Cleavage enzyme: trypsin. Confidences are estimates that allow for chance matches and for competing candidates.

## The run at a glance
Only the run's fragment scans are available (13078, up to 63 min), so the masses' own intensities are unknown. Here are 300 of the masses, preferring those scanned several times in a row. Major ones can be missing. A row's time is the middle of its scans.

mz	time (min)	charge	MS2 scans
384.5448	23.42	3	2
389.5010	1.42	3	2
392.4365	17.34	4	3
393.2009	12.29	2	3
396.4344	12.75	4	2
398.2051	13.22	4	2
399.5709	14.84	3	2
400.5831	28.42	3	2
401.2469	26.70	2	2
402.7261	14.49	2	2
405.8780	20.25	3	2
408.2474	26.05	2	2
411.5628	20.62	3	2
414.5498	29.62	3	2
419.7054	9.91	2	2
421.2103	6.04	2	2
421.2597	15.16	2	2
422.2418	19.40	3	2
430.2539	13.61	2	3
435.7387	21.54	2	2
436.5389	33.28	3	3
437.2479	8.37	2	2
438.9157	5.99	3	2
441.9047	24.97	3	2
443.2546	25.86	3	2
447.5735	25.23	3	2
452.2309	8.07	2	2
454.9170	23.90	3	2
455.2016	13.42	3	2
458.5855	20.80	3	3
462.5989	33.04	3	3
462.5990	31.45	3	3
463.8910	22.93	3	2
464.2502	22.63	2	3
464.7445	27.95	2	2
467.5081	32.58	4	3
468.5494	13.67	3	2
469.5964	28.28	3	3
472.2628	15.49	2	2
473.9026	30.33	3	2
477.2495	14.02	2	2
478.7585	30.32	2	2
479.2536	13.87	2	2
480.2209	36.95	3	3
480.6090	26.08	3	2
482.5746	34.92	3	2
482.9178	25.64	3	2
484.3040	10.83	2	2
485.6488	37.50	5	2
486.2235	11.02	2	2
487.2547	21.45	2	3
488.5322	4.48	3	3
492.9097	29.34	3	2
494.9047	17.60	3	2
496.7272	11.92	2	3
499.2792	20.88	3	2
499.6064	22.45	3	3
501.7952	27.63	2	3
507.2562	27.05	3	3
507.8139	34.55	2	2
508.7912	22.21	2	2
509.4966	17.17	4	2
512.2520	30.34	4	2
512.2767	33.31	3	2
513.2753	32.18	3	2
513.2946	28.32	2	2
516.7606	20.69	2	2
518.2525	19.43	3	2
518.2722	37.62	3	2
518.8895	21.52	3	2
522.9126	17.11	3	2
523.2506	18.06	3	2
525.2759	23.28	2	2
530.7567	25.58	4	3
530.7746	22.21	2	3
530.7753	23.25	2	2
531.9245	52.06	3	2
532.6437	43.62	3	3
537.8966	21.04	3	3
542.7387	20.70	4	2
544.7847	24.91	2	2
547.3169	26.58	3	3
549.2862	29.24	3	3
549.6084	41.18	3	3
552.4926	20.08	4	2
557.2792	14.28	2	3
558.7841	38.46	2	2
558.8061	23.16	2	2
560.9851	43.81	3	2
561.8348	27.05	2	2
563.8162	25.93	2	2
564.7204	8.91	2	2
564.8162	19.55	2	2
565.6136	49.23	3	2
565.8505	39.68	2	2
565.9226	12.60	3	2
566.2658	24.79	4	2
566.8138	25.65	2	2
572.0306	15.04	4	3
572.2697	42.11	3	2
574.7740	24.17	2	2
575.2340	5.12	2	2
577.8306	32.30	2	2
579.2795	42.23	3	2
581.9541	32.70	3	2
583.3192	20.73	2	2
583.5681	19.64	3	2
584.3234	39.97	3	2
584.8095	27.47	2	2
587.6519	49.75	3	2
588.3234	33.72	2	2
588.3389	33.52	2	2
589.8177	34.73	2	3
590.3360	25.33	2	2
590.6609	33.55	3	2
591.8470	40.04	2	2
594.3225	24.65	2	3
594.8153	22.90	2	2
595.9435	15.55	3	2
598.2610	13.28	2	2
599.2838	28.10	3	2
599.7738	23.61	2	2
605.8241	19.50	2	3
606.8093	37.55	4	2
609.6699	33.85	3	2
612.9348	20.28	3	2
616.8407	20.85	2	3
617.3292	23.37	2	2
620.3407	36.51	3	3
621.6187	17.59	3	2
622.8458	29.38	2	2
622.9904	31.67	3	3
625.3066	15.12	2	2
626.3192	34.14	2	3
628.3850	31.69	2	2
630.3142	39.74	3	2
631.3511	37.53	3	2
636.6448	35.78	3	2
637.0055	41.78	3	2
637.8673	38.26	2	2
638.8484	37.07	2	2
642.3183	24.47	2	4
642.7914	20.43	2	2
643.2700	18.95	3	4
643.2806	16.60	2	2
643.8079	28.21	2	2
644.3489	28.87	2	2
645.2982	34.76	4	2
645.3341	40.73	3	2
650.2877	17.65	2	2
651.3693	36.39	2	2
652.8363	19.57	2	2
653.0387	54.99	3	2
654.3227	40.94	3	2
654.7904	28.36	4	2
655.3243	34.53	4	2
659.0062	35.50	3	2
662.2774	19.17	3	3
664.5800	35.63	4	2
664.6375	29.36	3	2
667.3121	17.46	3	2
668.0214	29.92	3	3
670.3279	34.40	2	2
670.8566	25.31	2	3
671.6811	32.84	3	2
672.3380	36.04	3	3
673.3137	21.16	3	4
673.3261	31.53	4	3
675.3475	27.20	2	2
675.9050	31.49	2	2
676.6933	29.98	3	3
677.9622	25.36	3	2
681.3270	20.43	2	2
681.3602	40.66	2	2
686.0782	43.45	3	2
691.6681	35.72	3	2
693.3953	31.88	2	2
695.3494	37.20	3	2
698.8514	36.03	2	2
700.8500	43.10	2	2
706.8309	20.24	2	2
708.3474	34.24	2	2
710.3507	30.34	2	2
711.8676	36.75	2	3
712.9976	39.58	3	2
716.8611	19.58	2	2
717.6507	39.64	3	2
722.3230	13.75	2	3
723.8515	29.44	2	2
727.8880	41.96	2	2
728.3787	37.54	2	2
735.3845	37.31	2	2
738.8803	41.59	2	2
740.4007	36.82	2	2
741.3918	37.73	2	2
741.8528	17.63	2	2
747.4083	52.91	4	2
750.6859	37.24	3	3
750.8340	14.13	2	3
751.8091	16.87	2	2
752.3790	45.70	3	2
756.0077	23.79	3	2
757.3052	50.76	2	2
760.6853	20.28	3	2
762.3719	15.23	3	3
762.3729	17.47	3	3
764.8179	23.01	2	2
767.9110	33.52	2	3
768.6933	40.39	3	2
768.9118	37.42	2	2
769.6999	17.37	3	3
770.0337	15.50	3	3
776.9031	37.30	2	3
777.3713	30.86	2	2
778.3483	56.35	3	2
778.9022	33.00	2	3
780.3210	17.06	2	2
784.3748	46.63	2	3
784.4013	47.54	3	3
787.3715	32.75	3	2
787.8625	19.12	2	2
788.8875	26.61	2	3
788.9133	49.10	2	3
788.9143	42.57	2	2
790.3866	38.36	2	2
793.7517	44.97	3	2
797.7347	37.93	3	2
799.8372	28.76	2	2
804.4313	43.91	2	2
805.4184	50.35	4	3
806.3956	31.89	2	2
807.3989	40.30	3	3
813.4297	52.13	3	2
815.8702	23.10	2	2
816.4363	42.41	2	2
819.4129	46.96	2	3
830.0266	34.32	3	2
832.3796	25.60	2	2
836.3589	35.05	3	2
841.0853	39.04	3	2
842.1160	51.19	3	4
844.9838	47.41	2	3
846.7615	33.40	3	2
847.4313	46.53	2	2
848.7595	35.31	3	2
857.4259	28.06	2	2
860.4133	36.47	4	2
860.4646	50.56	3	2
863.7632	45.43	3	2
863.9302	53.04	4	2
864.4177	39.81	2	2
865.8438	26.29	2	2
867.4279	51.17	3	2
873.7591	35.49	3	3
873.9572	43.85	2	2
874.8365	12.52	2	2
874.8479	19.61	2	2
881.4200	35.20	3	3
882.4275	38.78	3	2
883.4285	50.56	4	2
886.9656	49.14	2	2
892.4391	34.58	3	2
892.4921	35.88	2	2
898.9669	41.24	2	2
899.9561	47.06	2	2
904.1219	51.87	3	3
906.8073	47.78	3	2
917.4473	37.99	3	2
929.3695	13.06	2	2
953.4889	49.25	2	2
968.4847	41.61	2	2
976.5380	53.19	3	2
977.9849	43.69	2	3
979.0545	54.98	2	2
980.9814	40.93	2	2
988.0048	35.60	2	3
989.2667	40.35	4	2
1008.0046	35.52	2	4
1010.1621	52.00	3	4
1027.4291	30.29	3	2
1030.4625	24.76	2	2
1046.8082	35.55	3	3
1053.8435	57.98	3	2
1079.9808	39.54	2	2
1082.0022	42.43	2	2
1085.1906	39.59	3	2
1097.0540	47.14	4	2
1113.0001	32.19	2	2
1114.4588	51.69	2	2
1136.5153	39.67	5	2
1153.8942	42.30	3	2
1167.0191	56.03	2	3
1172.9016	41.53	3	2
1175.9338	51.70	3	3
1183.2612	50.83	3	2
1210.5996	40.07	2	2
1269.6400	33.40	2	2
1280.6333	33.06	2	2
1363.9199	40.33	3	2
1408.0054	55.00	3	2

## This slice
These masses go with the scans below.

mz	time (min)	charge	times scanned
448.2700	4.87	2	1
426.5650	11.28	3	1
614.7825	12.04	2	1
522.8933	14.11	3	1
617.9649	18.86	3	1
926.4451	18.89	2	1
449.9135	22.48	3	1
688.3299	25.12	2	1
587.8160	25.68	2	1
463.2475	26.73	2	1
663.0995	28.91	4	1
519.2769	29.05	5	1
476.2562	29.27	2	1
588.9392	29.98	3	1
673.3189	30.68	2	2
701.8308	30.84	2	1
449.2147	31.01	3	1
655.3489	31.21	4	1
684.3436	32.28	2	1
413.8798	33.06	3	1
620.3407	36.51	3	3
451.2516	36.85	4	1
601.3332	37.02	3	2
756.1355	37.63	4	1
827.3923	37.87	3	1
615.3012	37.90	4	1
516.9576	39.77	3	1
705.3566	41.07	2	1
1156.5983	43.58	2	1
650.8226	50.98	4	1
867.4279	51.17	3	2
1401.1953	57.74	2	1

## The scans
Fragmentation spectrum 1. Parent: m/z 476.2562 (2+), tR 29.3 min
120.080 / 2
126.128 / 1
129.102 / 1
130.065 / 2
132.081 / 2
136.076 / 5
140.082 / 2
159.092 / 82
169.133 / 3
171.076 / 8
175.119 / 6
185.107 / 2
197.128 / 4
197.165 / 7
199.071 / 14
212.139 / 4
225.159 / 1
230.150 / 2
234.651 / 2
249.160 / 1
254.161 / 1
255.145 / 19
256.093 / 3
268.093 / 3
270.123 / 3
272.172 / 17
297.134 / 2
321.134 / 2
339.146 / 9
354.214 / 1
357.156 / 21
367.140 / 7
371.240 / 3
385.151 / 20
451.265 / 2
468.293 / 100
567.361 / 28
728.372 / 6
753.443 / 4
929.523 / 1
Likeliest peptide: [Delta:H(2)C(2)]-DGWVPVPR
Chance of being right: 0.85
Other possibilities: none found
Interpreted peaks: 468.29 [y4+]; 159.09 [immonium W]; 567.36 [y5+]; 357.16 [a3+]; 385.15 [b3+]; 255.15 [y2-NH3+]; 272.17 [y2+]; 199.07 [b2+]; 171.08 [a2+]; 367.14 [b3-H2O+]; 175.12 [y1+]; 753.44 [y6+]; 197.13 [internal-VP]; 169.13 [internal-VP-CO]; 371.24 [y3+]; 234.65 [y4++]; 451.27 [y4-NH3+]; 254.16 [y2-H2O+]; 354.21 [y3-NH3+]

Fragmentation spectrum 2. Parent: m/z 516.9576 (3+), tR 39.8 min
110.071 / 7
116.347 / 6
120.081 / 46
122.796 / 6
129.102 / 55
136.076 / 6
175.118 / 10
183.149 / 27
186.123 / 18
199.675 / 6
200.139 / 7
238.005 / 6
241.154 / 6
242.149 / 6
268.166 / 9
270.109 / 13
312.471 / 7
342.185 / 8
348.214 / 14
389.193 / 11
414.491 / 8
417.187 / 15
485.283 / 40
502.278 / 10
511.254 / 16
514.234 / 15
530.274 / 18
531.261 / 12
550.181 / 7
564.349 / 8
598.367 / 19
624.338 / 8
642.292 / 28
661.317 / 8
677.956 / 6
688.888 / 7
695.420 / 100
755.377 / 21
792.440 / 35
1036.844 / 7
Likeliest peptide: MPGDIQLVPIGVGPR
Chance of being right: 0.99
Other possibilities: none found
Interpreted peaks: 695.42 [y7+]; 485.28 [y5+]; 642.29 [b6+]; 755.38 [b7+]; 598.37 [y6+]; 511.25 [internal-PGDIQ]; 514.23 [b5+]; 348.21 [y7++]; 270.11 [internal-PGD]; 175.12 [y1+]; 268.17 [internal-PIG]; 624.34 [internal-PGDIQL]

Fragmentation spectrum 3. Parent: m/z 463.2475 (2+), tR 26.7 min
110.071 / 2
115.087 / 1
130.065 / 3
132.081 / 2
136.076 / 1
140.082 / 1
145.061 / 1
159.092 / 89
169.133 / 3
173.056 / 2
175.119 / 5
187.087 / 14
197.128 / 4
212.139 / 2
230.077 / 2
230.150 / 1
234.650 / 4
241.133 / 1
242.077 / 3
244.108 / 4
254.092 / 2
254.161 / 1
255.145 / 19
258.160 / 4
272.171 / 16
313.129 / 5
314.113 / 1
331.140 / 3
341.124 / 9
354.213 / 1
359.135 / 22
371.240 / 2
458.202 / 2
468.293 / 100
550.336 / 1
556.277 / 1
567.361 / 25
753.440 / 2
Relative to scan 1, the neutral mass is about 26.02 Da lighter. Shared peaks include that scan's y1+, y2+, y3+, y4+, y4++, y5+ and y6+. Shifted by that mass: scan 1's b2+ to 173.06, b3+ to 359.14.
Likeliest peptide: DGWVPVPR
Chance of being right: 0.99
Other possibilities: none found
Interpreted peaks: 468.29 [y4+]; 159.09 [immonium W]; 567.36 [y5+]; 359.14 [b3+]; 255.15 [y2-NH3+]; 272.17 [y2+]; 341.12 [b3-H2O+]; 175.12 [y1+]; 244.11 [internal-GW]; 197.13 [internal-VP]; 234.65 [y4++]; 169.13 [internal-VP-CO]; 331.14 [a3+]; 173.06 [b2+]; 371.24 [y3+]; 753.44 [y6+]; 458.20 [b4+]; 145.06 [a2+]; 254.16 [y2-H2O+]; 354.21 [y3-NH3+]; 550.34 [y5-NH3+]

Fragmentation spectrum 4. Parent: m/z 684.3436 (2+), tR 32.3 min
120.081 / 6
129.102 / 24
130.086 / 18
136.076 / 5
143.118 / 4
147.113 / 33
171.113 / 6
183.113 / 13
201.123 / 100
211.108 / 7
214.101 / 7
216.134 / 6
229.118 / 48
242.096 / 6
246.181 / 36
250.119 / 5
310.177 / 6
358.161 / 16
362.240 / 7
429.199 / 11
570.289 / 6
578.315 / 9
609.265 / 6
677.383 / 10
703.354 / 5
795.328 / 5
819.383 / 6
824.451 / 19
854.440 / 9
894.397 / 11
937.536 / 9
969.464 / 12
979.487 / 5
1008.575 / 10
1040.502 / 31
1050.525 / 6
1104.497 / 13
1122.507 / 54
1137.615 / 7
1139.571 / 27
Likeliest peptide: EVVADSVWVDVK + a sodium ion in place of a proton (+21.982 Da) (site open)
Chance of being right: 0.40
Other possibilities: none found
Interpreted peaks: 201.12 [a2+]; 1122.51 [b10+]; 229.12 [b2+]; 246.18 [y2+]; 147.11 [y1+]; 1040.50 [y9+]; 1139.57 [y10+]; 129.10 [y1-H2O+]; 130.09 [y1-NH3+]; 1104.50 [b10-H2O+]; 969.46 [y8+]; 211.11 [b2-H2O+]; 570.29 [y10++]; 171.11 [internal-VA]; 310.18 [b3-H2O+]; 143.12 [internal-VA-CO]

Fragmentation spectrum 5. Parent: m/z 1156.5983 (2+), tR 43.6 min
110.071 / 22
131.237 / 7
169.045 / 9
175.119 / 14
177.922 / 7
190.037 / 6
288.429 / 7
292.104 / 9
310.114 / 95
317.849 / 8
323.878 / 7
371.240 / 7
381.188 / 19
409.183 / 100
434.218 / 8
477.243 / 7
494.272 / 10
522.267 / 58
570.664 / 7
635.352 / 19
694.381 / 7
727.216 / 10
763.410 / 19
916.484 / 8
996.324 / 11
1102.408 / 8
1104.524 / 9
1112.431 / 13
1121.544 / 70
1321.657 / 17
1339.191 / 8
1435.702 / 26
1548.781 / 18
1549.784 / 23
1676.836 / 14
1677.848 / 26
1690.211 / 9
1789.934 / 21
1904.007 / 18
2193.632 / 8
Likeliest peptide: DGHVILQLNSIPSNEFLC[Carbamidomethyl]VR selected as M+1
Chance of being right: 0.99
Other possibilities: none found
Interpreted peaks: 409.18 [b4+]; 310.11 [b3+]; 1121.54 [y9+]; 522.27 [b5+]; 1677.85 [y14+ iso1]; 1435.70 [y12+]; 1549.78 [y13+ iso1]; 110.07 [immonium H]; 1789.93 [y15+]; 381.19 [a4+]; 763.41 [b7+]; 635.35 [b6+]; 1548.78 [y13+]; 1321.66 [y11+]; 175.12 [y1+]; 1676.84 [y14+]; 494.27 [a5+]; 292.10 [b3-H2O+]; 1104.52 [y9-NH3+]; 434.22 [y3+]

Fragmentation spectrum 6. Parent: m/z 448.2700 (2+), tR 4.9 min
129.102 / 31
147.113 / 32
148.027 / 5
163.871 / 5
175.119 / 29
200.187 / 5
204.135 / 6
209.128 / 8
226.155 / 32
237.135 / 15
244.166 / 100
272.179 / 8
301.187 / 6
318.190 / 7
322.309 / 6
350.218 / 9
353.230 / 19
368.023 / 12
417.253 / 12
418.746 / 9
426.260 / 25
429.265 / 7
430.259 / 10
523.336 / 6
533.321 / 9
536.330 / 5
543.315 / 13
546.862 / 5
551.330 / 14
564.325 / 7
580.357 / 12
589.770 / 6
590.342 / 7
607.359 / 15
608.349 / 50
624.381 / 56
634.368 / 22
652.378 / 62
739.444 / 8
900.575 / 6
Likeliest peptide: RPVPTTPK
Chance of being right: 0.99
Other possibilities: none found
Interpreted peaks: 244.17 [y2+]; 652.38 [b6+]; 624.38 [a6+]; 147.11 [y1+]; 226.16 [y2-H2O+]; 129.10 [y1-H2O+]; 634.37 [b6-H2O+]; 353.23 [b3+]; 237.14 [b2-NH3+]; 551.33 [b5+]; 543.32 [y5+]; 533.32 [b5-H2O+]; 523.34 [a5+]

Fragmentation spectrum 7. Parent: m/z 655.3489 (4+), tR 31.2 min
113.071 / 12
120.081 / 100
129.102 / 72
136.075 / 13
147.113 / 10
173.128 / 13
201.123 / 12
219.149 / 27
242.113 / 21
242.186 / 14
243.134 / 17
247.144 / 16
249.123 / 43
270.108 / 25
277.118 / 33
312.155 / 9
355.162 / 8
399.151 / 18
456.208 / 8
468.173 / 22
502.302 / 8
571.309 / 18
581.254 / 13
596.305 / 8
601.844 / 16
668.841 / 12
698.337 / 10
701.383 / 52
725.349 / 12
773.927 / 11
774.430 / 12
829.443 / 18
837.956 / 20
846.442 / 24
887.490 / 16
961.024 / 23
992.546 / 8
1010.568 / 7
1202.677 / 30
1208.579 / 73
Likeliest peptide: [Delta:H(2)C(2)]-NEESLVFVQTDKPIYKPEQTVK
Chance of being right: 0.85
Other possibilities: none found
Interpreted peaks: 120.08 [immonium F]; 129.10 [y1-H2O+]; 701.38 [y6+]; 1202.68 [y10+]; 219.15 [internal-VF-CO]; 270.11 [b2+]; 961.02 [y16++]; 468.17 [b4-H2O+]; 242.11 [a2+]; 837.96 [y14++]; 829.44 [y14-NH3++]; 399.15 [b3+]; 247.14 [internal-VF]; 887.49 [y15++]; 601.84 [y10++]; 581.25 [b5-H2O+]; 136.08 [immonium Y]; 173.13 [internal-SL-CO]; 774.43 [y13++ iso1]; 113.07 [a1+]; 201.12 [internal-SL]; 773.93 [y13++]; 147.11 [y1+]; 698.34 [b6+]; 992.55 [y8+]; 355.16 [internal-PEQ]; 502.30 [internal-KPIY]; 456.21 [internal-PEQT]; 1010.57 [y17++]

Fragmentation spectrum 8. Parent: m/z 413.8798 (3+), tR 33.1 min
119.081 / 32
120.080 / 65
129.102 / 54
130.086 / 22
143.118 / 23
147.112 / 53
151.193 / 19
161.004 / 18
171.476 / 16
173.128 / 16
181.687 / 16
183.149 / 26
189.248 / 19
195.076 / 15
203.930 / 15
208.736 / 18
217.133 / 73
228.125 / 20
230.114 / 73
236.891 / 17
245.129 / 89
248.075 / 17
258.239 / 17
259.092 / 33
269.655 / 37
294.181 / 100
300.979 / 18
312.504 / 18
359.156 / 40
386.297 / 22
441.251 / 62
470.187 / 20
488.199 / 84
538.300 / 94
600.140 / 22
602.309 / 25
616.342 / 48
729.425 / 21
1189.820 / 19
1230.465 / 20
Likeliest peptide: TQEELTPFFK
Chance of being right: 0.99
Other possibilities: none found
Interpreted peaks: 294.18 [y2+]; 538.30 [y4+]; 245.13 [internal-PF]; 488.20 [b4+]; 230.11 [b2+]; 217.13 [internal-PF-CO]; 120.08 [immonium F]; 441.25 [y3+]; 129.10 [y1-H2O+]; 147.11 [y1+]; 359.16 [b3+]; 269.66 [y4++]; 259.09 [internal-EE]; 130.09 [y1-NH3+]; 470.19 [b4-H2O+]

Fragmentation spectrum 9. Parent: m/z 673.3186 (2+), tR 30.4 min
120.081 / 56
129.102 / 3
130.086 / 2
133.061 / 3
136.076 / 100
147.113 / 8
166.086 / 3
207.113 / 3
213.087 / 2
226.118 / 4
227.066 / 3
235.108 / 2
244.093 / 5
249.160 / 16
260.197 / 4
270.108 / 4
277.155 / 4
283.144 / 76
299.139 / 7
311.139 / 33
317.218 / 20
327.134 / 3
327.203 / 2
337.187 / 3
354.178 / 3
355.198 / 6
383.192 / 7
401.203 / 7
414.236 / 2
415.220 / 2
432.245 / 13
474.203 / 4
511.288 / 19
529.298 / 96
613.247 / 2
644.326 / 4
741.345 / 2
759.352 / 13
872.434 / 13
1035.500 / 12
Likeliest peptide: FYYIDDPDGLK
Chance of being right: 0.99
Other possibilities: none found
Interpreted peaks: 136.08 [immonium Y]; 529.30 [y5+]; 283.14 [a2+]; 120.08 [immonium F]; 311.14 [b2+]; 317.22 [y3+]; 511.29 [y5-H2O+]; 249.16 [internal-YI-CO]; 759.35 [y7+]; 432.25 [y4+]; 872.43 [y8+]; 1035.50 [y9+]; 147.11 [y1+]; 383.19 [internal-PDGL]; 299.14 [internal-YY-CO]; 644.33 [y6+]; 474.20 [b3+]; 270.11 [internal-PDG]; 260.20 [y2+]; 277.16 [internal-YI]; 129.10 [y1-H2O+]; 327.13 [internal-YY]; 130.09 [y1-NH3+]; 414.24 [y4-H2O+]; 741.35 [y7-H2O+]; 415.22 [y4-NH3+]; 213.09 [internal-DP]

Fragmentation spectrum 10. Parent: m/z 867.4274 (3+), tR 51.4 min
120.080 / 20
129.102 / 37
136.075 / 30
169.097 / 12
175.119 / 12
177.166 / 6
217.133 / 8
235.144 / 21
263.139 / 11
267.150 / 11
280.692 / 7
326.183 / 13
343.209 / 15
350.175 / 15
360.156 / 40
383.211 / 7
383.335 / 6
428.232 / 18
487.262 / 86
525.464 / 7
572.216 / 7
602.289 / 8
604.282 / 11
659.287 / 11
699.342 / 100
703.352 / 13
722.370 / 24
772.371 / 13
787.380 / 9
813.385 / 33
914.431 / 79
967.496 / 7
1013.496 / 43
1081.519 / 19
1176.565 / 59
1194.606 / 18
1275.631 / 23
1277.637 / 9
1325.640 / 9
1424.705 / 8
Likeliest peptide: FFKPAMPFDLMVYVTNPDGSPAR
Chance of being right: 0.99
Other possibilities: none found
Interpreted peaks: 699.34 [y7+]; 487.26 [y5+]; 914.43 [y9+]; 1176.57 [y11+]; 1013.50 [y10+]; 360.16 [internal-PFD]; 813.39 [y8+]; 136.08 [immonium Y]; 722.37 [b6+]; 1275.63 [y12+]; 235.14 [internal-VY-CO]; 120.08 [immonium F]; 1081.52 [b9+]; 428.23 [internal-KPAM]; 1194.61 [b10+]; 350.18 [y7++]; 343.21 [y3+]; 326.18 [y3-NH3+]; 703.35 [internal-PFDLMV]; 169.10 [internal-PA]; 175.12 [y1+]; 263.14 [internal-VY]; 267.15 [a2+]; 659.29 [internal-PAMPFD]; 604.28 [internal-PFDLM]; 1325.64 [b11+]; 602.29 [y6+]; 1424.71 [b12+]

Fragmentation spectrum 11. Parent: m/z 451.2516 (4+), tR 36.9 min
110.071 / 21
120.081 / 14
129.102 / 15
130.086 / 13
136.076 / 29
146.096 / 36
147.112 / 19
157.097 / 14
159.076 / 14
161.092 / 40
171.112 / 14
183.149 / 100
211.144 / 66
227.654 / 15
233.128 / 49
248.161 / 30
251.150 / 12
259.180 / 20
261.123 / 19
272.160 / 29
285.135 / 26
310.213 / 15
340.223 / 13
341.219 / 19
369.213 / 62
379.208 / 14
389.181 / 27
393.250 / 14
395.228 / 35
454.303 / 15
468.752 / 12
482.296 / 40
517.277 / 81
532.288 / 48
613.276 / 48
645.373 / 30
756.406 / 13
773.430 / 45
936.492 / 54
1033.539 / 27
Likeliest peptide: TGIPIVTSPYQIHFTK
Chance of being right: 0.99
Other possibilities: none found
Interpreted peaks: 183.15 [internal-IP-CO]; 517.28 [y8++]; 211.14 [internal-IP]; 369.21 [b4+]; 936.49 [y7+]; 233.13 [internal-PY-CO]; 532.29 [y4+]; 773.43 [y6+]; 482.30 [b5+]; 395.23 [y3+]; 645.37 [y5+]; 248.16 [y2+]; 136.08 [immonium Y]; 272.16 [b3+]; 1033.54 [y8+]; 389.18 [internal-PYQ]; 285.14 [internal-HF]; 110.07 [immonium H]; 147.11 [y1+]; 261.12 [internal-PY]; 341.22 [a4+]; 454.30 [a5+]; 129.10 [y1-H2O+]; 310.21 [internal-PIV]; 379.21 [internal-QIH]; 120.08 [immonium F]; 159.08 [b2+]; 171.11 [internal-GI]; 130.09 [y1-NH3+]; 756.41 [y6-NH3+]; 468.75 [y7++]; 251.15 [internal-IH]

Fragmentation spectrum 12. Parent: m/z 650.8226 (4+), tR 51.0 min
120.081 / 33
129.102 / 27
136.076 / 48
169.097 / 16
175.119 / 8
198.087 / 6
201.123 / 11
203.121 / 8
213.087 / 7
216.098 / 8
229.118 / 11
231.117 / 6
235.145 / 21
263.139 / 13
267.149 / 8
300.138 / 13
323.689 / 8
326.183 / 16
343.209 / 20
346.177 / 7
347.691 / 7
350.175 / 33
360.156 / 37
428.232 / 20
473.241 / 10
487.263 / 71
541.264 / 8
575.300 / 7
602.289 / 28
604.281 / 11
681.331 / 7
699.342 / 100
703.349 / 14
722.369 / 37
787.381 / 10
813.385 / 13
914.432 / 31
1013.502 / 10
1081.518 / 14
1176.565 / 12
Same neutral mass as scan 10, in a different charge state and at about the same time. The peaks in common include scan 10's y5+, y6+, y7+, y7++, y8+, y9+, y10+ and y11+.
Likeliest peptide: FFKPAMPFDLMVYVTNPDGSPAR
Chance of being right: 0.99
Other possibilities: none found
Interpreted peaks: 699.34 [y7+]; 487.26 [y5+]; 136.08 [immonium Y]; 360.16 [internal-PFD]; 722.37 [b6+]; 350.18 [y7++]; 120.08 [immonium F]; 914.43 [y9+]; 602.29 [y6+]; 235.15 [internal-VY-CO]; 343.21 [y3+]; 428.23 [internal-KPAM]; 326.18 [y3-NH3+]; 169.10 [internal-PA]; 703.35 [internal-PFDLMV]; 1081.52 [b9+]; 300.14 [internal-PAM]; 263.14 [internal-VY]; 813.39 [y8+]; 1176.57 [y11+]; 604.28 [internal-PFDLM]; 201.12 [internal-VT]; 229.12 [internal-DL]; 473.24 [internal-PFDL]; 1013.50 [y10+]; 267.15 [a2+]; 203.12 [internal-MV-CO]; 216.10 [internal-TN]; 175.12 [y1+]; 541.26 [b9++]; 681.33 [y7-H2O+]; 213.09 [internal-PD]; 231.12 [internal-MV]; 198.09 [internal-TN-H2O]

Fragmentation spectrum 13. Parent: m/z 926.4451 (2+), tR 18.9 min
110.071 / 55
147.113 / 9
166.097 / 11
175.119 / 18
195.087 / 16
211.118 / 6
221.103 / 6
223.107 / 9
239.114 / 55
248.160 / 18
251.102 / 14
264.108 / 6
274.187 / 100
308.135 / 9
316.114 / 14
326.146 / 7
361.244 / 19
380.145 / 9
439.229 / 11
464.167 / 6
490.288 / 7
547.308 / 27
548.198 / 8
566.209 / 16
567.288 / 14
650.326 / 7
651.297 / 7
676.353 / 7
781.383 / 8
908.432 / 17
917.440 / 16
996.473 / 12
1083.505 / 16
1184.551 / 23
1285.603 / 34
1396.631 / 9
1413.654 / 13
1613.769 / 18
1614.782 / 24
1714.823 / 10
Likeliest peptide: HTSLQTTSAGSGSFTDVR
Chance of being right: 0.99
Other possibilities: none found
Interpreted peaks: 274.19 [y2+]; 110.07 [immonium H]; 239.11 [b2+]; 1285.60 [y13+]; 1614.78 [y16+ iso1]; 1184.55 [y12+]; 175.12 [y1+]; 1613.77 [y16+]; 1083.51 [y11+]; 917.44 [prec-H2O++]; 567.29 [b5+]; 1413.65 [y14+]; 996.47 [y10+]; 439.23 [b4+]; 1714.82 [y17+]; 308.14 [b3-H2O+]; 1396.63 [y14-NH3+]; 781.38 [y7+]; 650.33 [b6-H2O+]; 326.15 [b3+]; 211.12 [a2+]; 221.10 [b2-H2O+]

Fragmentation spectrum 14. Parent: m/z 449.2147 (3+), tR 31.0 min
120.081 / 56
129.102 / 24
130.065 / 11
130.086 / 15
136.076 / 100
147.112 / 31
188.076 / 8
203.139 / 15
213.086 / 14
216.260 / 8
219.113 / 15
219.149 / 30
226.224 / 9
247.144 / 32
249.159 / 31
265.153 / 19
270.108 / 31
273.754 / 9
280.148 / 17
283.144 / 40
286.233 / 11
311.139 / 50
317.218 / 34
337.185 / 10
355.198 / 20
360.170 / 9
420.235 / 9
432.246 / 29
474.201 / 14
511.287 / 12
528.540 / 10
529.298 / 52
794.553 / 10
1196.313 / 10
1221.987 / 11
Same neutral mass as scan 9, at another charge. Recurring here: scan 9's b2+, b3+, y1+, y3+, y4+ and y5+.
Likeliest peptide: FYYIDDPDGLK
Chance of being right: 0.99
Other possibilities: none found
Interpreted peaks: 136.08 [immonium Y]; 120.08 [immonium F]; 529.30 [y5+]; 311.14 [b2+]; 283.14 [a2+]; 317.22 [y3+]; 147.11 [y1+]; 270.11 [internal-PDG]; 432.25 [y4+]; 129.10 [y1-H2O+]; 265.15 [y5++]; 130.09 [y1-NH3+]; 474.20 [b3+]; 213.09 [internal-DP]; 511.29 [y5-H2O+]

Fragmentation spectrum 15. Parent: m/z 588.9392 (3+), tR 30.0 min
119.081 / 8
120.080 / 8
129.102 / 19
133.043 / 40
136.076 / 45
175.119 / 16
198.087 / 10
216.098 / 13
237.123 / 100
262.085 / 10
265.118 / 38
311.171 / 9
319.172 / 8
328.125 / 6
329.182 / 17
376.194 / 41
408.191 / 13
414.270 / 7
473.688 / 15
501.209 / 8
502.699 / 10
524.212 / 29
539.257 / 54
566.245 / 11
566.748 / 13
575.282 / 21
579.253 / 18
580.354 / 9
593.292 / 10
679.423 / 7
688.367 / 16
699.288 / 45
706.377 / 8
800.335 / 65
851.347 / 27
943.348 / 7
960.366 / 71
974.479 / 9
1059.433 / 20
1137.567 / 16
Likeliest peptide: TYLGSALVC[Carbamidomethyl]TC[Carbamidomethyl]YGGSR
Chance of being right: 0.99
Other possibilities: none found
Interpreted peaks: 237.12 [a2+]; 960.37 [y8+]; 800.34 [y7+]; 539.26 [y5+]; 699.29 [y6+]; 136.08 [immonium Y]; 376.19 [y4+]; 133.04 [immonium C(cam)]; 265.12 [b2+]; 575.28 [b6-H2O+]; 1059.43 [y9+]; 329.18 [internal-LGSA]; 175.12 [y1+]; 688.37 [b7-H2O+]; 216.10 [internal-GSA]; 198.09 [internal-GSA-H2O]; 593.29 [b6+]; 262.09 [internal-C[Carbamidomethyl]T]; 706.38 [b7+]; 319.17 [y3+]

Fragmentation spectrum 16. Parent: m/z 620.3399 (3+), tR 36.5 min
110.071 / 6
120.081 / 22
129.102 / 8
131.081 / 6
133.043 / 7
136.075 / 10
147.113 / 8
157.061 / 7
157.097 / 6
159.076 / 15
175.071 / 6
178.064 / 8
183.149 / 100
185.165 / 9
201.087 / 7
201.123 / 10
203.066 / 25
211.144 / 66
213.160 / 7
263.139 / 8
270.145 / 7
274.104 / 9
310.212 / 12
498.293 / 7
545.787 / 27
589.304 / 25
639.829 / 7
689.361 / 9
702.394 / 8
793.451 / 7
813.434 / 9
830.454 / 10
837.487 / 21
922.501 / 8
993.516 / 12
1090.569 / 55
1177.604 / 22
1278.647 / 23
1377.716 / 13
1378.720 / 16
Compared with scan 11, the neutral mass is about 57.02 Da heavier. Shared peaks include that scan's b2+ and y1+. Shifted by that mass: scan 11's y4+ to 589.30, y5+ to 702.39, y6+ to 830.45, y7+ to 993.52, y8+ to 1090.57.
Likeliest peptide: TGIPIVTSPYQIH[Carbamidomethyl]FTK
Chance of being right: 0.70
Other possibilities: none found
Interpreted peaks: 183.15 [internal-IP-CO]; 211.14 [internal-IP]; 1090.57 [y8+]; 545.79 [y8++]; 589.30 [y4+]; 1278.65 [y10+]; 1177.60 [y9+]; 120.08 [immonium F]; 1378.72 [y11+ iso1]; 159.08 [b2+]; 1377.72 [y11+]; 993.52 [y7+]; 310.21 [internal-PIV]; 136.08 [immonium Y]; 830.45 [y6+]; 201.12 [internal-VT]; 689.36 [y11++]; 185.17 [internal-IV-CO]; 147.11 [y1+]; 702.39 [y5+]; 129.10 [y1-H2O+]; 498.29 [internal-PIVTS]; 639.83 [y10++]; 213.16 [internal-IV]; 110.07 [immonium H]; 131.08 [a2+]

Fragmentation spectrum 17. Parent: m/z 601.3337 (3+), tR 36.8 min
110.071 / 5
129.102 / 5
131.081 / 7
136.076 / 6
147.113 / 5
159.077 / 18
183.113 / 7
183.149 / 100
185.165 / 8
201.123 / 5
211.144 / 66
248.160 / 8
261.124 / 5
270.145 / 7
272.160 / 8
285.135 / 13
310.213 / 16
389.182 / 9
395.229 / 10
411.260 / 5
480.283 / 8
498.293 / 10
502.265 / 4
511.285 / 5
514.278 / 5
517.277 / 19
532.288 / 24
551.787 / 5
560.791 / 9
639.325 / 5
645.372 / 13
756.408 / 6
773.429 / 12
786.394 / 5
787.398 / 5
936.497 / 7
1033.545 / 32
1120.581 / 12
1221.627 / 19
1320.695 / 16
The same neutral mass as scan 11, in a different charge state and at about the same time. The peaks in common include that scan's y2+, y3+, y4+, y5+, y6+, y7+, y8+ and y8++.
Likeliest peptide: TGIPIVTSPYQIHFTK
Chance of being right: 0.99
Other possibilities: none found
Interpreted peaks: 183.15 [internal-IP-CO]; 211.14 [internal-IP]; 1033.55 [y8+]; 532.29 [y4+]; 1221.63 [y10+]; 517.28 [y8++]; 159.08 [b2+]; 310.21 [internal-PIV]; 1320.70 [y11+]; 285.14 [internal-HF]; 645.37 [y5+]; 1120.58 [y9+]; 773.43 [y6+]; 395.23 [y3+]; 498.29 [internal-PIVTS]; 389.18 [internal-PYQ]; 560.79 [y9++]; 248.16 [y2+]; 272.16 [b3+]; 183.11 [internal-VT-H2O]; 936.50 [y7+]; 131.08 [a2+]; 136.08 [immonium Y]; 756.41 [y6-NH3+]; 147.11 [y1+]; 201.12 [internal-VT]; 129.10 [y1-H2O+]; 110.07 [immonium H]; 514.28 [y4-H2O+]; 411.26 [internal-PIVT]; 786.39 [internal-PYQIHF]; 261.12 [internal-PY]; 551.79 [y9-H2O++]; 639.33 [internal-PYQIH]; 502.27 [internal-PYQI]

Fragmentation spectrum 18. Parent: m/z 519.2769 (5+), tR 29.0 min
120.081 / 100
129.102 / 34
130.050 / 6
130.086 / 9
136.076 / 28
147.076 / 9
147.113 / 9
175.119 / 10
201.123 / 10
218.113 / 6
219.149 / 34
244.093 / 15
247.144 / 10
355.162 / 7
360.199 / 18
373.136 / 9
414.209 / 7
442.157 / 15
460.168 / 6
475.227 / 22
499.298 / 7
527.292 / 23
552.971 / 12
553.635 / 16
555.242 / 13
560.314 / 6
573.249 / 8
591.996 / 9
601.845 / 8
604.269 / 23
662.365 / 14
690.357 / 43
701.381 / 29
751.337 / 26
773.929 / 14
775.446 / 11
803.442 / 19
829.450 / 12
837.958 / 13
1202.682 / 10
Compared with scan 7, the neutral mass is about 26.02 Da lighter. Recurring here: scan 7's y1+, y6+, y10+, y10++, y13++ and y14++. Shifted by that mass: that scan's b2+ to 244.09, b3+ to 373.14.
Likeliest peptide: NEESLVFVQTDKPIYKPEQTVK
Chance of being right: 0.90
Other possibilities: none found
Interpreted peaks: 120.08 [immonium F]; 219.15 [internal-VF-CO]; 129.10 [y1-H2O+]; 701.38 [y6+]; 136.08 [immonium Y]; 244.09 [b2+]; 442.16 [b4-H2O+]; 773.93 [y13++]; 837.96 [y14++]; 555.24 [b5-H2O+]; 829.45 [y14-NH3++]; 201.12 [internal-SL]; 247.14 [internal-VF]; 1202.68 [y10+]; 147.11 [y1+]; 373.14 [b3+]; 592.00 [y15+++]; 130.09 [y1-NH3+]; 601.85 [y10++]; 573.25 [b5+]; 355.16 [internal-PEQ]; 460.17 [b4+]

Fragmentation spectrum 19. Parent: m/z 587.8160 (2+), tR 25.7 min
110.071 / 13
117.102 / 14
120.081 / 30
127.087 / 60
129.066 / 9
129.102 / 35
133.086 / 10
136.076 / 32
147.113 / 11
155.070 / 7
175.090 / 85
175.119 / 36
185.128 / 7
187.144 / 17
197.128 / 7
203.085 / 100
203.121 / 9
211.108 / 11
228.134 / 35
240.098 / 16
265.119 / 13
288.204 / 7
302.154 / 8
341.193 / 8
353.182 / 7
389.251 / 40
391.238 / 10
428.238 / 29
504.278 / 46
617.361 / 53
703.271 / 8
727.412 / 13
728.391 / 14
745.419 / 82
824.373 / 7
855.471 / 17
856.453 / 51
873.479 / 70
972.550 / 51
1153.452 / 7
Likeliest peptide: AMVQQLDTLR
Chance of being right: 0.99
Other possibilities: none found
Interpreted peaks: 203.09 [b2+]; 175.09 [a2+]; 745.42 [y6+]; 873.48 [y7+]; 617.36 [y5+]; 972.55 [y8+]; 856.45 [y7-NH3+]; 504.28 [y4+]; 389.25 [y3+]; 175.12 [y1+]; 228.13 [internal-VQ]; 428.24 [y7-H2O++]; 855.47 [y7-H2O+]; 728.39 [y6-NH3+]; 727.41 [y6-H2O+]; 302.15 [b3+]; 288.20 [y2+]

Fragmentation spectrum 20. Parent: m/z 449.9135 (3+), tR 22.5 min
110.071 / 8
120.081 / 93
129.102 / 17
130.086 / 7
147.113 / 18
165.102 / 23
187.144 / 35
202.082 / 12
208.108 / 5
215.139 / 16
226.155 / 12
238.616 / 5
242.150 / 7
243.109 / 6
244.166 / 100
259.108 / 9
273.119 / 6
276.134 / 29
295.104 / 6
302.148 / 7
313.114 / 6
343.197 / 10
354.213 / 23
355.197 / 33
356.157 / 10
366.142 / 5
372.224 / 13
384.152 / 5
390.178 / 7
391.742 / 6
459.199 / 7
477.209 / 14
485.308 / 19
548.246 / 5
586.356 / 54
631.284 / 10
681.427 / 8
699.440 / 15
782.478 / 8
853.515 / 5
Likeliest peptide: FQNSATLTIQPK
Chance of being right: 0.99
Other possibilities: none found
Interpreted peaks: 244.17 [y2+]; 120.08 [immonium F]; 586.36 [y5+]; 187.14 [internal-TL-CO]; 355.20 [y3-NH3+]; 276.13 [b2+]; 354.21 [y3-H2O+]; 485.31 [y4+]; 147.11 [y1+]; 129.10 [y1-H2O+]; 215.14 [internal-TL]; 699.44 [y6+]; 477.21 [b4+]; 372.22 [y3+]; 226.16 [y2-H2O+]; 202.08 [internal-NS]; 343.20 [internal-TIQ]; 631.28 [b6-H2O+]; 259.11 [b2-NH3+]; 681.43 [y6-H2O+]; 782.48 [y7-H2O+]; 242.15 [internal-IQ]; 459.20 [b4-H2O+]; 130.09 [y1-NH3+]; 390.18 [b3+]; 243.11 [internal-QN]; 273.12 [internal-NSA]; 391.74 [y7-H2O++]; 548.25 [b5+]; 853.52 [y8-H2O+]

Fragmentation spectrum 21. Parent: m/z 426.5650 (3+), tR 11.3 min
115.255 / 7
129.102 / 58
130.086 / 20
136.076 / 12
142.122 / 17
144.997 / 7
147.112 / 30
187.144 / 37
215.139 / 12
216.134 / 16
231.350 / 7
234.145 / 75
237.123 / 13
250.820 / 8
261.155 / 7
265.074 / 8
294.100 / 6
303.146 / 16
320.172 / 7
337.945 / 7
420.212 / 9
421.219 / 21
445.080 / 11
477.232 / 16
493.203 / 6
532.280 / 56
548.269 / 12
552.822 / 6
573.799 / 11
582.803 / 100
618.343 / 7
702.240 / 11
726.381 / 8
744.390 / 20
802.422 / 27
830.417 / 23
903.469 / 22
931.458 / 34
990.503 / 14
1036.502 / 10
Likeliest peptide: ITYRPVAGGESK
Chance of being right: 0.99
Other possibilities: none found
Interpreted peaks: 582.80 [y11++]; 234.15 [y2+]; 129.10 [y1-H2O+]; 532.28 [y10++]; 187.14 [a2+]; 147.11 [y1+]; 421.22 [internal-TYR]; 744.39 [y8+]; 130.09 [y1-NH3+]; 216.13 [y2-H2O+]; 477.23 [y5+]; 136.08 [immonium Y]; 548.27 [y6+]; 215.14 [b2+]; 573.80 [y11-H2O++]; 420.21 [y4+]; 726.38 [y8-H2O+]; 320.17 [internal-YR]

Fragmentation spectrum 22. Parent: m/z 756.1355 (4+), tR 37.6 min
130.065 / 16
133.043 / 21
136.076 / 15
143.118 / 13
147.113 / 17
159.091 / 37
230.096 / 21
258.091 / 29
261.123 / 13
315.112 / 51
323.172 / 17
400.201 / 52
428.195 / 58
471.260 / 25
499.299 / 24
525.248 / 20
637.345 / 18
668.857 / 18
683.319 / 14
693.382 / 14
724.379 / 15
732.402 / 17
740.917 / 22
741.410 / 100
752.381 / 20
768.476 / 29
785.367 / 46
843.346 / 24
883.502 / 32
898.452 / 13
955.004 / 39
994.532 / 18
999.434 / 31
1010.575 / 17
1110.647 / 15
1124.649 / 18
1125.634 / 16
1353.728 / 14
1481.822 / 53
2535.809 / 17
Likeliest peptide: WSSPPQC[Carbamidomethyl]VGLPC[Carbamidomethyl]GLPPYIQN[Deamidated]GVISHKK selected as M+1
Chance of being right: 0.90
Other possibilities: none found
Interpreted peaks: 741.41 [y13++]; 428.20 [internal-GLPC[Carbamidomethyl]]; 1481.82 [y13+]; 315.11 [internal-PC[Carbamidomethyl]G]; 955.00 [y17++]; 159.09 [immonium W]; 883.50 [y8+]; 999.43 [b9+]; 768.48 [y7+]; 258.09 [internal-PC[Carbamidomethyl]]; 471.26 [internal-LPPY]; 843.35 [b7+]; 499.30 [y4+]; 133.04 [immonium C(cam)]; 230.10 [internal-PC[Carbamidomethyl]-CO]; 525.25 [internal-PC[Carbamidomethyl]GLP]; 994.53 [y9-NH3+]; 1124.65 [y10+]; 323.17 [internal-PPQ]; 732.40 [y13-H2O++]; 147.11 [y1+]; 136.08 [immonium Y]; 683.32 [b6+]; 261.12 [internal-PY]

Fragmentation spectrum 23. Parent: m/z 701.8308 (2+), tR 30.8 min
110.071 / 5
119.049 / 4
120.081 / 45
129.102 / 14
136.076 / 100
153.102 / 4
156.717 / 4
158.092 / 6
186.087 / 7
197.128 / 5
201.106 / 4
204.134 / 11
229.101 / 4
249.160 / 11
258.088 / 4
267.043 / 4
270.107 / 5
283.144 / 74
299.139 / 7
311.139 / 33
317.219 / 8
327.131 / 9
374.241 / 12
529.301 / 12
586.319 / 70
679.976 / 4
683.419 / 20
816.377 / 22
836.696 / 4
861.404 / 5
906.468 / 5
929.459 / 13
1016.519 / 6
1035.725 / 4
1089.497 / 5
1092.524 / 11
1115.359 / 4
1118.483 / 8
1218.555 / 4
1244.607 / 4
Likeliest peptide: unidentified

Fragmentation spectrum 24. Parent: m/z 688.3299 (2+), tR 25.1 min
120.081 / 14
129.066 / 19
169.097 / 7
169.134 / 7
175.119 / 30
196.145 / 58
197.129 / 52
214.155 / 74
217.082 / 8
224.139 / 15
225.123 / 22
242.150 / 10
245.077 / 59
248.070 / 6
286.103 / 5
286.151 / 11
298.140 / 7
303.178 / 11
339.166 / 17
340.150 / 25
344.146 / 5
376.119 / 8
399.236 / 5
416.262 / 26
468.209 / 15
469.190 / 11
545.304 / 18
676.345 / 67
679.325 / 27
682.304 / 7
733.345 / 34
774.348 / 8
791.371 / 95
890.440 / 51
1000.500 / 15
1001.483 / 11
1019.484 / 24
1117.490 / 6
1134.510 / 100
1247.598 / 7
Likeliest peptide: QIDEVDMELQR
Chance of being right: 0.99
Other possibilities: none found
Interpreted peaks: 1134.51 [y9+]; 791.37 [y6+]; 214.16 [a2+]; 676.35 [y5+]; 245.08 [internal-DE]; 890.44 [y7+]; 175.12 [y1+]; 679.33 [prec-H2O++]; 416.26 [y3+]; 340.15 [b3-NH3+]; 1019.48 [y8+]; 225.12 [b2-NH3+]; 545.30 [y4+]; 339.17 [b3-H2O+]; 224.14 [b2-H2O+]; 468.21 [b4-H2O+]; 286.15 [y2-NH3+]; 303.18 [y2+]; 469.19 [b4-NH3+]; 242.15 [b2+]; 774.35 [y6-NH3+]; 376.12 [internal-DME]; 217.08 [internal-DE-CO]; 1247.60 [y10+]; 682.30 [b6-H2O+]; 1117.49 [y9-NH3+]; 344.15 [internal-DEV]; 399.24 [y3-NH3+]

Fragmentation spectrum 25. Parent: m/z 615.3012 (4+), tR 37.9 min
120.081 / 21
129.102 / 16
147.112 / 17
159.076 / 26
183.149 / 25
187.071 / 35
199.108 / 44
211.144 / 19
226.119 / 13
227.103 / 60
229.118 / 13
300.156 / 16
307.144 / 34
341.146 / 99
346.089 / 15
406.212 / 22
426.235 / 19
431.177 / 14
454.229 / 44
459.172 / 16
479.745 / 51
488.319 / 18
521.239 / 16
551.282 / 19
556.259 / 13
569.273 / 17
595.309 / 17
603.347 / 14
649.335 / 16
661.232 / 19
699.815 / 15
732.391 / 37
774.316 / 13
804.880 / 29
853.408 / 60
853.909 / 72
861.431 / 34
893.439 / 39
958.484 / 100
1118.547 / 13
Likeliest peptide: DAIPENLPPLTADFAEDKDVC[Carbamidomethyl]K
Chance of being right: 0.99
Other possibilities: none found
Interpreted peaks: 341.15 [internal-PEN]; 853.91 [y15++ iso1]; 853.41 [y15++]; 454.23 [internal-IPEN]; 187.07 [b2+]; 307.14 [y2+]; 804.88 [y14++]; 159.08 [a2+]; 406.21 [y3+]; 120.08 [immonium F]; 551.28 [internal-PENLP]; 569.27 [y15+++]; 595.31 [internal-PPLTAD]; 147.11 [y1+]; 649.34 [y5+]; 300.16 [b3+]; 129.10 [y1-H2O+]; 521.24 [y4+]; 699.82 [y12++]; 556.26 [y9++]

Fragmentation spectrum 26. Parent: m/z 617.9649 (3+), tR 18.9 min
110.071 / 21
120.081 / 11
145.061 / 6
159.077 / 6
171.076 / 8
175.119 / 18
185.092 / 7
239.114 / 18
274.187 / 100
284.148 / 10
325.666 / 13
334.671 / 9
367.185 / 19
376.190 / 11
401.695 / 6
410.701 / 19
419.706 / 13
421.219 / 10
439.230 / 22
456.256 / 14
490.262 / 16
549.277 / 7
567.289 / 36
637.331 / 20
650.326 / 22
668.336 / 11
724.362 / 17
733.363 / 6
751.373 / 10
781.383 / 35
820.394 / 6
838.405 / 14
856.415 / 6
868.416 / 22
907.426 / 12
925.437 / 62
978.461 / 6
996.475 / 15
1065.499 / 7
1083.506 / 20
The same neutral mass as scan 13, in a different charge state and at about the same time. The peaks in common include scan 13's b2+, b4+, b5+, y1+, y2+, y7+, y10+ and y11+.
Likeliest peptide: HTSLQTTSAGSGSFTDVR
Chance of being right: 0.99
Other possibilities: none found
Interpreted peaks: 274.19 [y2+]; 925.44 [y9+]; 567.29 [b5+]; 781.38 [y7+]; 439.23 [b4+]; 650.33 [b6-H2O+]; 868.42 [y8+]; 110.07 [immonium H]; 637.33 [y5+]; 1083.51 [y11+]; 239.11 [b2+]; 175.12 [y1+]; 724.36 [y6+]; 490.26 [y4+]; 996.48 [y10+]; 838.41 [b8-H2O+]; 325.67 [b6-H2O++]; 419.71 [b8-H2O++]; 907.43 [y9-H2O+]; 376.19 [b7-H2O++]; 668.34 [b6+]; 120.08 [immonium F]; 284.15 [b5++]; 421.22 [b4-H2O+]; 751.37 [b7-H2O+]; 334.67 [b6++]; 1065.50 [y11-H2O+]; 549.28 [b5-H2O+]; 145.06 [internal-GS]; 159.08 [internal-SA]; 978.46 [y10-H2O+]; 856.42 [b8+]

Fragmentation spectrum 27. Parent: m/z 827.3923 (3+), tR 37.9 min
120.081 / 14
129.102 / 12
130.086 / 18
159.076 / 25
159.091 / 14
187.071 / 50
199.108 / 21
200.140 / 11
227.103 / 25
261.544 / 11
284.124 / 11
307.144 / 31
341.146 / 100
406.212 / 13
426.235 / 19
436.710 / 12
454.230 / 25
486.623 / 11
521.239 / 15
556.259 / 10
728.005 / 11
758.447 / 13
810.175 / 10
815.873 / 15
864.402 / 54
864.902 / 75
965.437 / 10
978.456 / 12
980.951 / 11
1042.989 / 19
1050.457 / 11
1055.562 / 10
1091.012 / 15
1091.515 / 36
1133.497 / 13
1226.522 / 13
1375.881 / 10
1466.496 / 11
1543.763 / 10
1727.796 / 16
Likeliest peptide: DAIPENLPPLTADFAEDKDVC[Carbamidomethyl]K plus a sodium ion in place of a proton (+21.982 Da), site not determined
Chance of being right: 0.40
Other possibilities: none found
Interpreted peaks: 341.15 [internal-PEN]; 864.90 [y15++ iso1]; 864.40 [y15++]; 187.07 [b2+]; 1091.52 [y19++ iso1]; 307.14 [y2+]; 454.23 [internal-IPEN]; 159.08 [a2+]; 130.09 [y1-NH3+]; 1727.80 [y15+]; 1091.01 [y19++]; 815.87 [y14++]; 521.24 [y4+]; 120.08 [immonium F]; 406.21 [y3+]; 1133.50 [y9+]; 129.10 [y1-H2O+]

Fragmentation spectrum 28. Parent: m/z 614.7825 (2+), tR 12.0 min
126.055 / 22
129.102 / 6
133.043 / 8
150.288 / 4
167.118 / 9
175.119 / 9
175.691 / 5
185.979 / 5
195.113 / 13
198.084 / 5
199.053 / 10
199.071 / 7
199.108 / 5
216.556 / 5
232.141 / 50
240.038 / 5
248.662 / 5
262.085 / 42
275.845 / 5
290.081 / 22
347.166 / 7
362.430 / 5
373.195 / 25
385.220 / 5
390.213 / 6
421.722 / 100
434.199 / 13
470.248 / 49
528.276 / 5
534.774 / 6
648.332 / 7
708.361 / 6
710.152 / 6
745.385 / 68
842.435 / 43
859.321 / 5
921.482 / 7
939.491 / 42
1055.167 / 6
Likeliest peptide: C[Carbamidomethyl]EPPPTISN[Deamidated]GR
Chance of being right: 0.99
Other possibilities: none found
Interpreted peaks: 421.72 [y8++]; 745.39 [y7+]; 232.14 [y2+]; 470.25 [y9++]; 842.44 [y8+]; 262.09 [a2+]; 939.49 [y9+]; 373.20 [y7++]; 290.08 [b2+]; 195.11 [internal-PP]; 434.20 [y4+]; 175.12 [y1+]; 167.12 [internal-PP-CO]; 133.04 [a1+]; 648.33 [y6+]; 921.48 [y9-H2O+]; 347.17 [y3+]; 534.77 [y10++]; 199.11 [internal-PT]

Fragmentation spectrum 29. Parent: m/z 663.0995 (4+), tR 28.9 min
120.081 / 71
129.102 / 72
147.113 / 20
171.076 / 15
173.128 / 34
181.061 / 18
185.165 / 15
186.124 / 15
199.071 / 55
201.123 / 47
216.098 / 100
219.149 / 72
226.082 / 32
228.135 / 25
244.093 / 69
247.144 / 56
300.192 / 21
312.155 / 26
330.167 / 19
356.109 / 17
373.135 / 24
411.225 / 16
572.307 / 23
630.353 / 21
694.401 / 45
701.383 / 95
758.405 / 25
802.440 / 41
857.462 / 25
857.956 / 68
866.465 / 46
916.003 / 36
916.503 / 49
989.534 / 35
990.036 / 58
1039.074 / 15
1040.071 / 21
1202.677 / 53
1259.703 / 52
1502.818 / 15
Likeliest peptide: NEESLVFVQTDKPIYK[Carbamidomethyl]PEQTVK
Chance of being right: 0.45
Other possibilities: NEESLVFVQTDKPIYKPE[Carbamidomethyl]QTVK (confidence 0.20)
Interpreted peaks for the leading candidate: 216.10 [a2+]; 701.38 [y6+]; 129.10 [y1-H2O+]; 219.15 [internal-VF-CO]; 120.08 [immonium F]; 244.09 [b2+]; 857.96 [y14-NH3++]; 990.04 [y16++ iso1]; 247.14 [internal-VF]; 1259.70 [y10+]; 916.50 [y15++ iso1]; 201.12 [internal-SL]; 866.47 [y14++]; 694.40 [y11++]; 802.44 [y13++]; 916.00 [y15++]; 989.53 [y16++]; 173.13 [internal-SL-CO]; 226.08 [b2-H2O+]; 312.16 [internal-ESL-H2O]; 857.46 [y14-H2O++]; 228.14 [internal-VQ]; 373.14 [b3+]; 300.19 [internal-SLV]; 630.35 [y10++]; 147.11 [y1+]; 330.17 [internal-ESL]; 356.11 [b3-NH3+]; 1039.07 [y17++]; 1502.82 [y12+]

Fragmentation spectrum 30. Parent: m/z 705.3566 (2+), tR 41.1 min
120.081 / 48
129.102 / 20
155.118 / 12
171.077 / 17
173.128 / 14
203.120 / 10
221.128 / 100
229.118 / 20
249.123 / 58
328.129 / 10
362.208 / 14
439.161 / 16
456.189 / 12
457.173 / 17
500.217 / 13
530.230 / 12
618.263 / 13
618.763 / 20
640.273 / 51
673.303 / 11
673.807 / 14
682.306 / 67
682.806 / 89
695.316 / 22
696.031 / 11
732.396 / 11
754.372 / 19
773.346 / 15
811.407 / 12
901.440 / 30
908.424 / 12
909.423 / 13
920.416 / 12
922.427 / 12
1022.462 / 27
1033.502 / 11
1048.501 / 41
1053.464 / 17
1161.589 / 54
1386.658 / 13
Likeliest peptide: TFLFFSQEIQK + a sodium ion in place of a proton (+21.982 Da) (site open)
Chance of being right: 0.90
Other possibilities: none found
Interpreted peaks: 221.13 [a2+]; 249.12 [b2+]; 1161.59 [y9+]; 120.08 [immonium F]; 1048.50 [y8+]; 901.44 [y7+]; 1022.46 [b8+]; 129.10 [y1-H2O+]; 754.37 [y6+]; 362.21 [b3+]

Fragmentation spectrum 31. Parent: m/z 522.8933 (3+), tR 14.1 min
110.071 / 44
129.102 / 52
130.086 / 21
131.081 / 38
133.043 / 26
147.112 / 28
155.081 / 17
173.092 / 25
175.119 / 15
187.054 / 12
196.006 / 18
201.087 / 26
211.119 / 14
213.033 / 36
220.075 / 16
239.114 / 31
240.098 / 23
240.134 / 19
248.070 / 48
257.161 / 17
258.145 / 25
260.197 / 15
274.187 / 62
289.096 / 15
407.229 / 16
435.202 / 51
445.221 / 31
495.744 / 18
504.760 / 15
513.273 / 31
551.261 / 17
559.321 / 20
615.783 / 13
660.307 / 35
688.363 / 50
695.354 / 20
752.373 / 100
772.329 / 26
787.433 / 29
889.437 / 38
Likeliest peptide: SC[Carbamidomethyl]AEETHGFIC[Carbamidomethyl]QK
Chance of being right: 0.99
Other possibilities: none found
Interpreted peaks: 752.37 [y6+]; 129.10 [y1-H2O+]; 435.20 [y3+]; 248.07 [b2+]; 110.07 [immonium H]; 889.44 [y7+]; 660.31 [y11++]; 239.11 [internal-TH]; 445.22 [y7++]; 147.11 [y1+]; 133.04 [immonium C(cam)]; 201.09 [internal-AE]; 173.09 [internal-AE-CO]; 258.15 [y2-NH3+]; 130.09 [y1-NH3+]; 695.35 [y5+]; 495.74 [y8++]; 257.16 [y2-H2O+]; 551.26 [y9-H2O++]; 220.08 [a2+]; 289.10 [internal-C[Carbamidomethyl]Q]; 211.12 [internal-TH-CO]; 615.78 [y10-H2O++]

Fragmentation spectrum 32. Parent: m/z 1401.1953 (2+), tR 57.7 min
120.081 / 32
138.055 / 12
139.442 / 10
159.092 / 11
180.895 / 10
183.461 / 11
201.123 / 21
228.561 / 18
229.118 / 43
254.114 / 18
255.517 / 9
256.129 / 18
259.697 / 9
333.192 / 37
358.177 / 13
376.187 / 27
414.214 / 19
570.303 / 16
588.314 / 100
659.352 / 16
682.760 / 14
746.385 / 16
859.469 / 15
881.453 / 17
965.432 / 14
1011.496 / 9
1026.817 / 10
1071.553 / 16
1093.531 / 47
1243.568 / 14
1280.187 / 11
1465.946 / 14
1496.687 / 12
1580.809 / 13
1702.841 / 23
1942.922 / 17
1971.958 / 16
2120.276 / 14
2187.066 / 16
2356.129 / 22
Likeliest peptide: EVFAPSSIFQDNFLIPDISAPGTWK + a sodium ion in place of a proton (+21.982 Da) (site open)
Chance of being right: 0.40
Other possibilities: none found
Interpreted peaks: 588.31 [y5+]; 1093.53 [y10+]; 229.12 [b2+]; 333.19 [y2+]; 120.08 [immonium F]; 376.19 [b3+]; 201.12 [a2+]; 256.13 [internal-APS]; 1942.92 [b17+]; 570.30 [y5-H2O+]; 746.39 [y7+]; 659.35 [y6+]; 859.47 [y8+]; 358.18 [b3-H2O+]; 1580.81 [y14+]; 159.09 [immonium W]

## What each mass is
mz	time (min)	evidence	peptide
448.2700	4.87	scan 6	RPVPTTPK
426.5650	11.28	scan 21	ITYRPVAGGESK
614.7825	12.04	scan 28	C[Carbamidomethyl]EPPPTISN[Deamidated]GR
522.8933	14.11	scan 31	SC[Carbamidomethyl]AEETHGFIC[Carbamidomethyl]QK
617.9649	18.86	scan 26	HTSLQTTSAGSGSFTDVR
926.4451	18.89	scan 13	HTSLQTTSAGSGSFTDVR
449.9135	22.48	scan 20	FQNSATLTIQPK
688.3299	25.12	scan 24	QIDEVDMELQR
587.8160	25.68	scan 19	AMVQQLDTLR
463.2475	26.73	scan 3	DGWVPVPR
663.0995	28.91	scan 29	NEESLVFVQTDKPIYK[Carbamidomethyl]PEQTVK (only a guess)
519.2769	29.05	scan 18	NEESLVFVQTDKPIYKPEQTVK
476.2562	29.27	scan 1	[Delta:H(2)C(2)]-DGWVPVPR
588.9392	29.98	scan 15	TYLGSALVC[Carbamidomethyl]TC[Carbamidomethyl]YGGSR
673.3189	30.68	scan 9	FYYIDDPDGLK
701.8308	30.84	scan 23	no label
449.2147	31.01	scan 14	FYYIDDPDGLK
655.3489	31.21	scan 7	[Delta:H(2)C(2)]-NEESLVFVQTDKPIYKPEQTVK
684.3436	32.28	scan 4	EVVADSVWVDVK + a sodium ion in place of a proton (+21.982 Da) (site open) (only a guess)
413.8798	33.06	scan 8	TQEELTPFFK
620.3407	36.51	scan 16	TGIPIVTSPYQIH[Carbamidomethyl]FTK (uncertain)
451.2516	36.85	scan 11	TGIPIVTSPYQIHFTK
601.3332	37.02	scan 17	TGIPIVTSPYQIHFTK
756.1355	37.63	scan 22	WSSPPQC[Carbamidomethyl]VGLPC[Carbamidomethyl]GLPPYIQN[Deamidated]GVISHKK selected as M+1
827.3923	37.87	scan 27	DAIPENLPPLTADFAEDKDVC[Carbamidomethyl]K with a sodium ion in place of a proton (+21.982 Da); the site is not settled (only a guess)
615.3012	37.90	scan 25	DAIPENLPPLTADFAEDKDVC[Carbamidomethyl]K
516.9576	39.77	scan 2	MPGDIQLVPIGVGPR
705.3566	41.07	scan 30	TFLFFSQEIQK and a sodium ion in place of a proton (+21.982 Da), position not fixed by the fragments
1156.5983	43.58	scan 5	DGHVILQLNSIPSNEFLC[Carbamidomethyl]VR selected as M+1
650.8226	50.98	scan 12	FFKPAMPFDLMVYVTNPDGSPAR
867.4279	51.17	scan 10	FFKPAMPFDLMVYVTNPDGSPAR
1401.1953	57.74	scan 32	EVFAPSSIFQDNFLIPDISAPGTWK plus a sodium ion in place of a proton (+21.982 Da), site not determined (only a guess)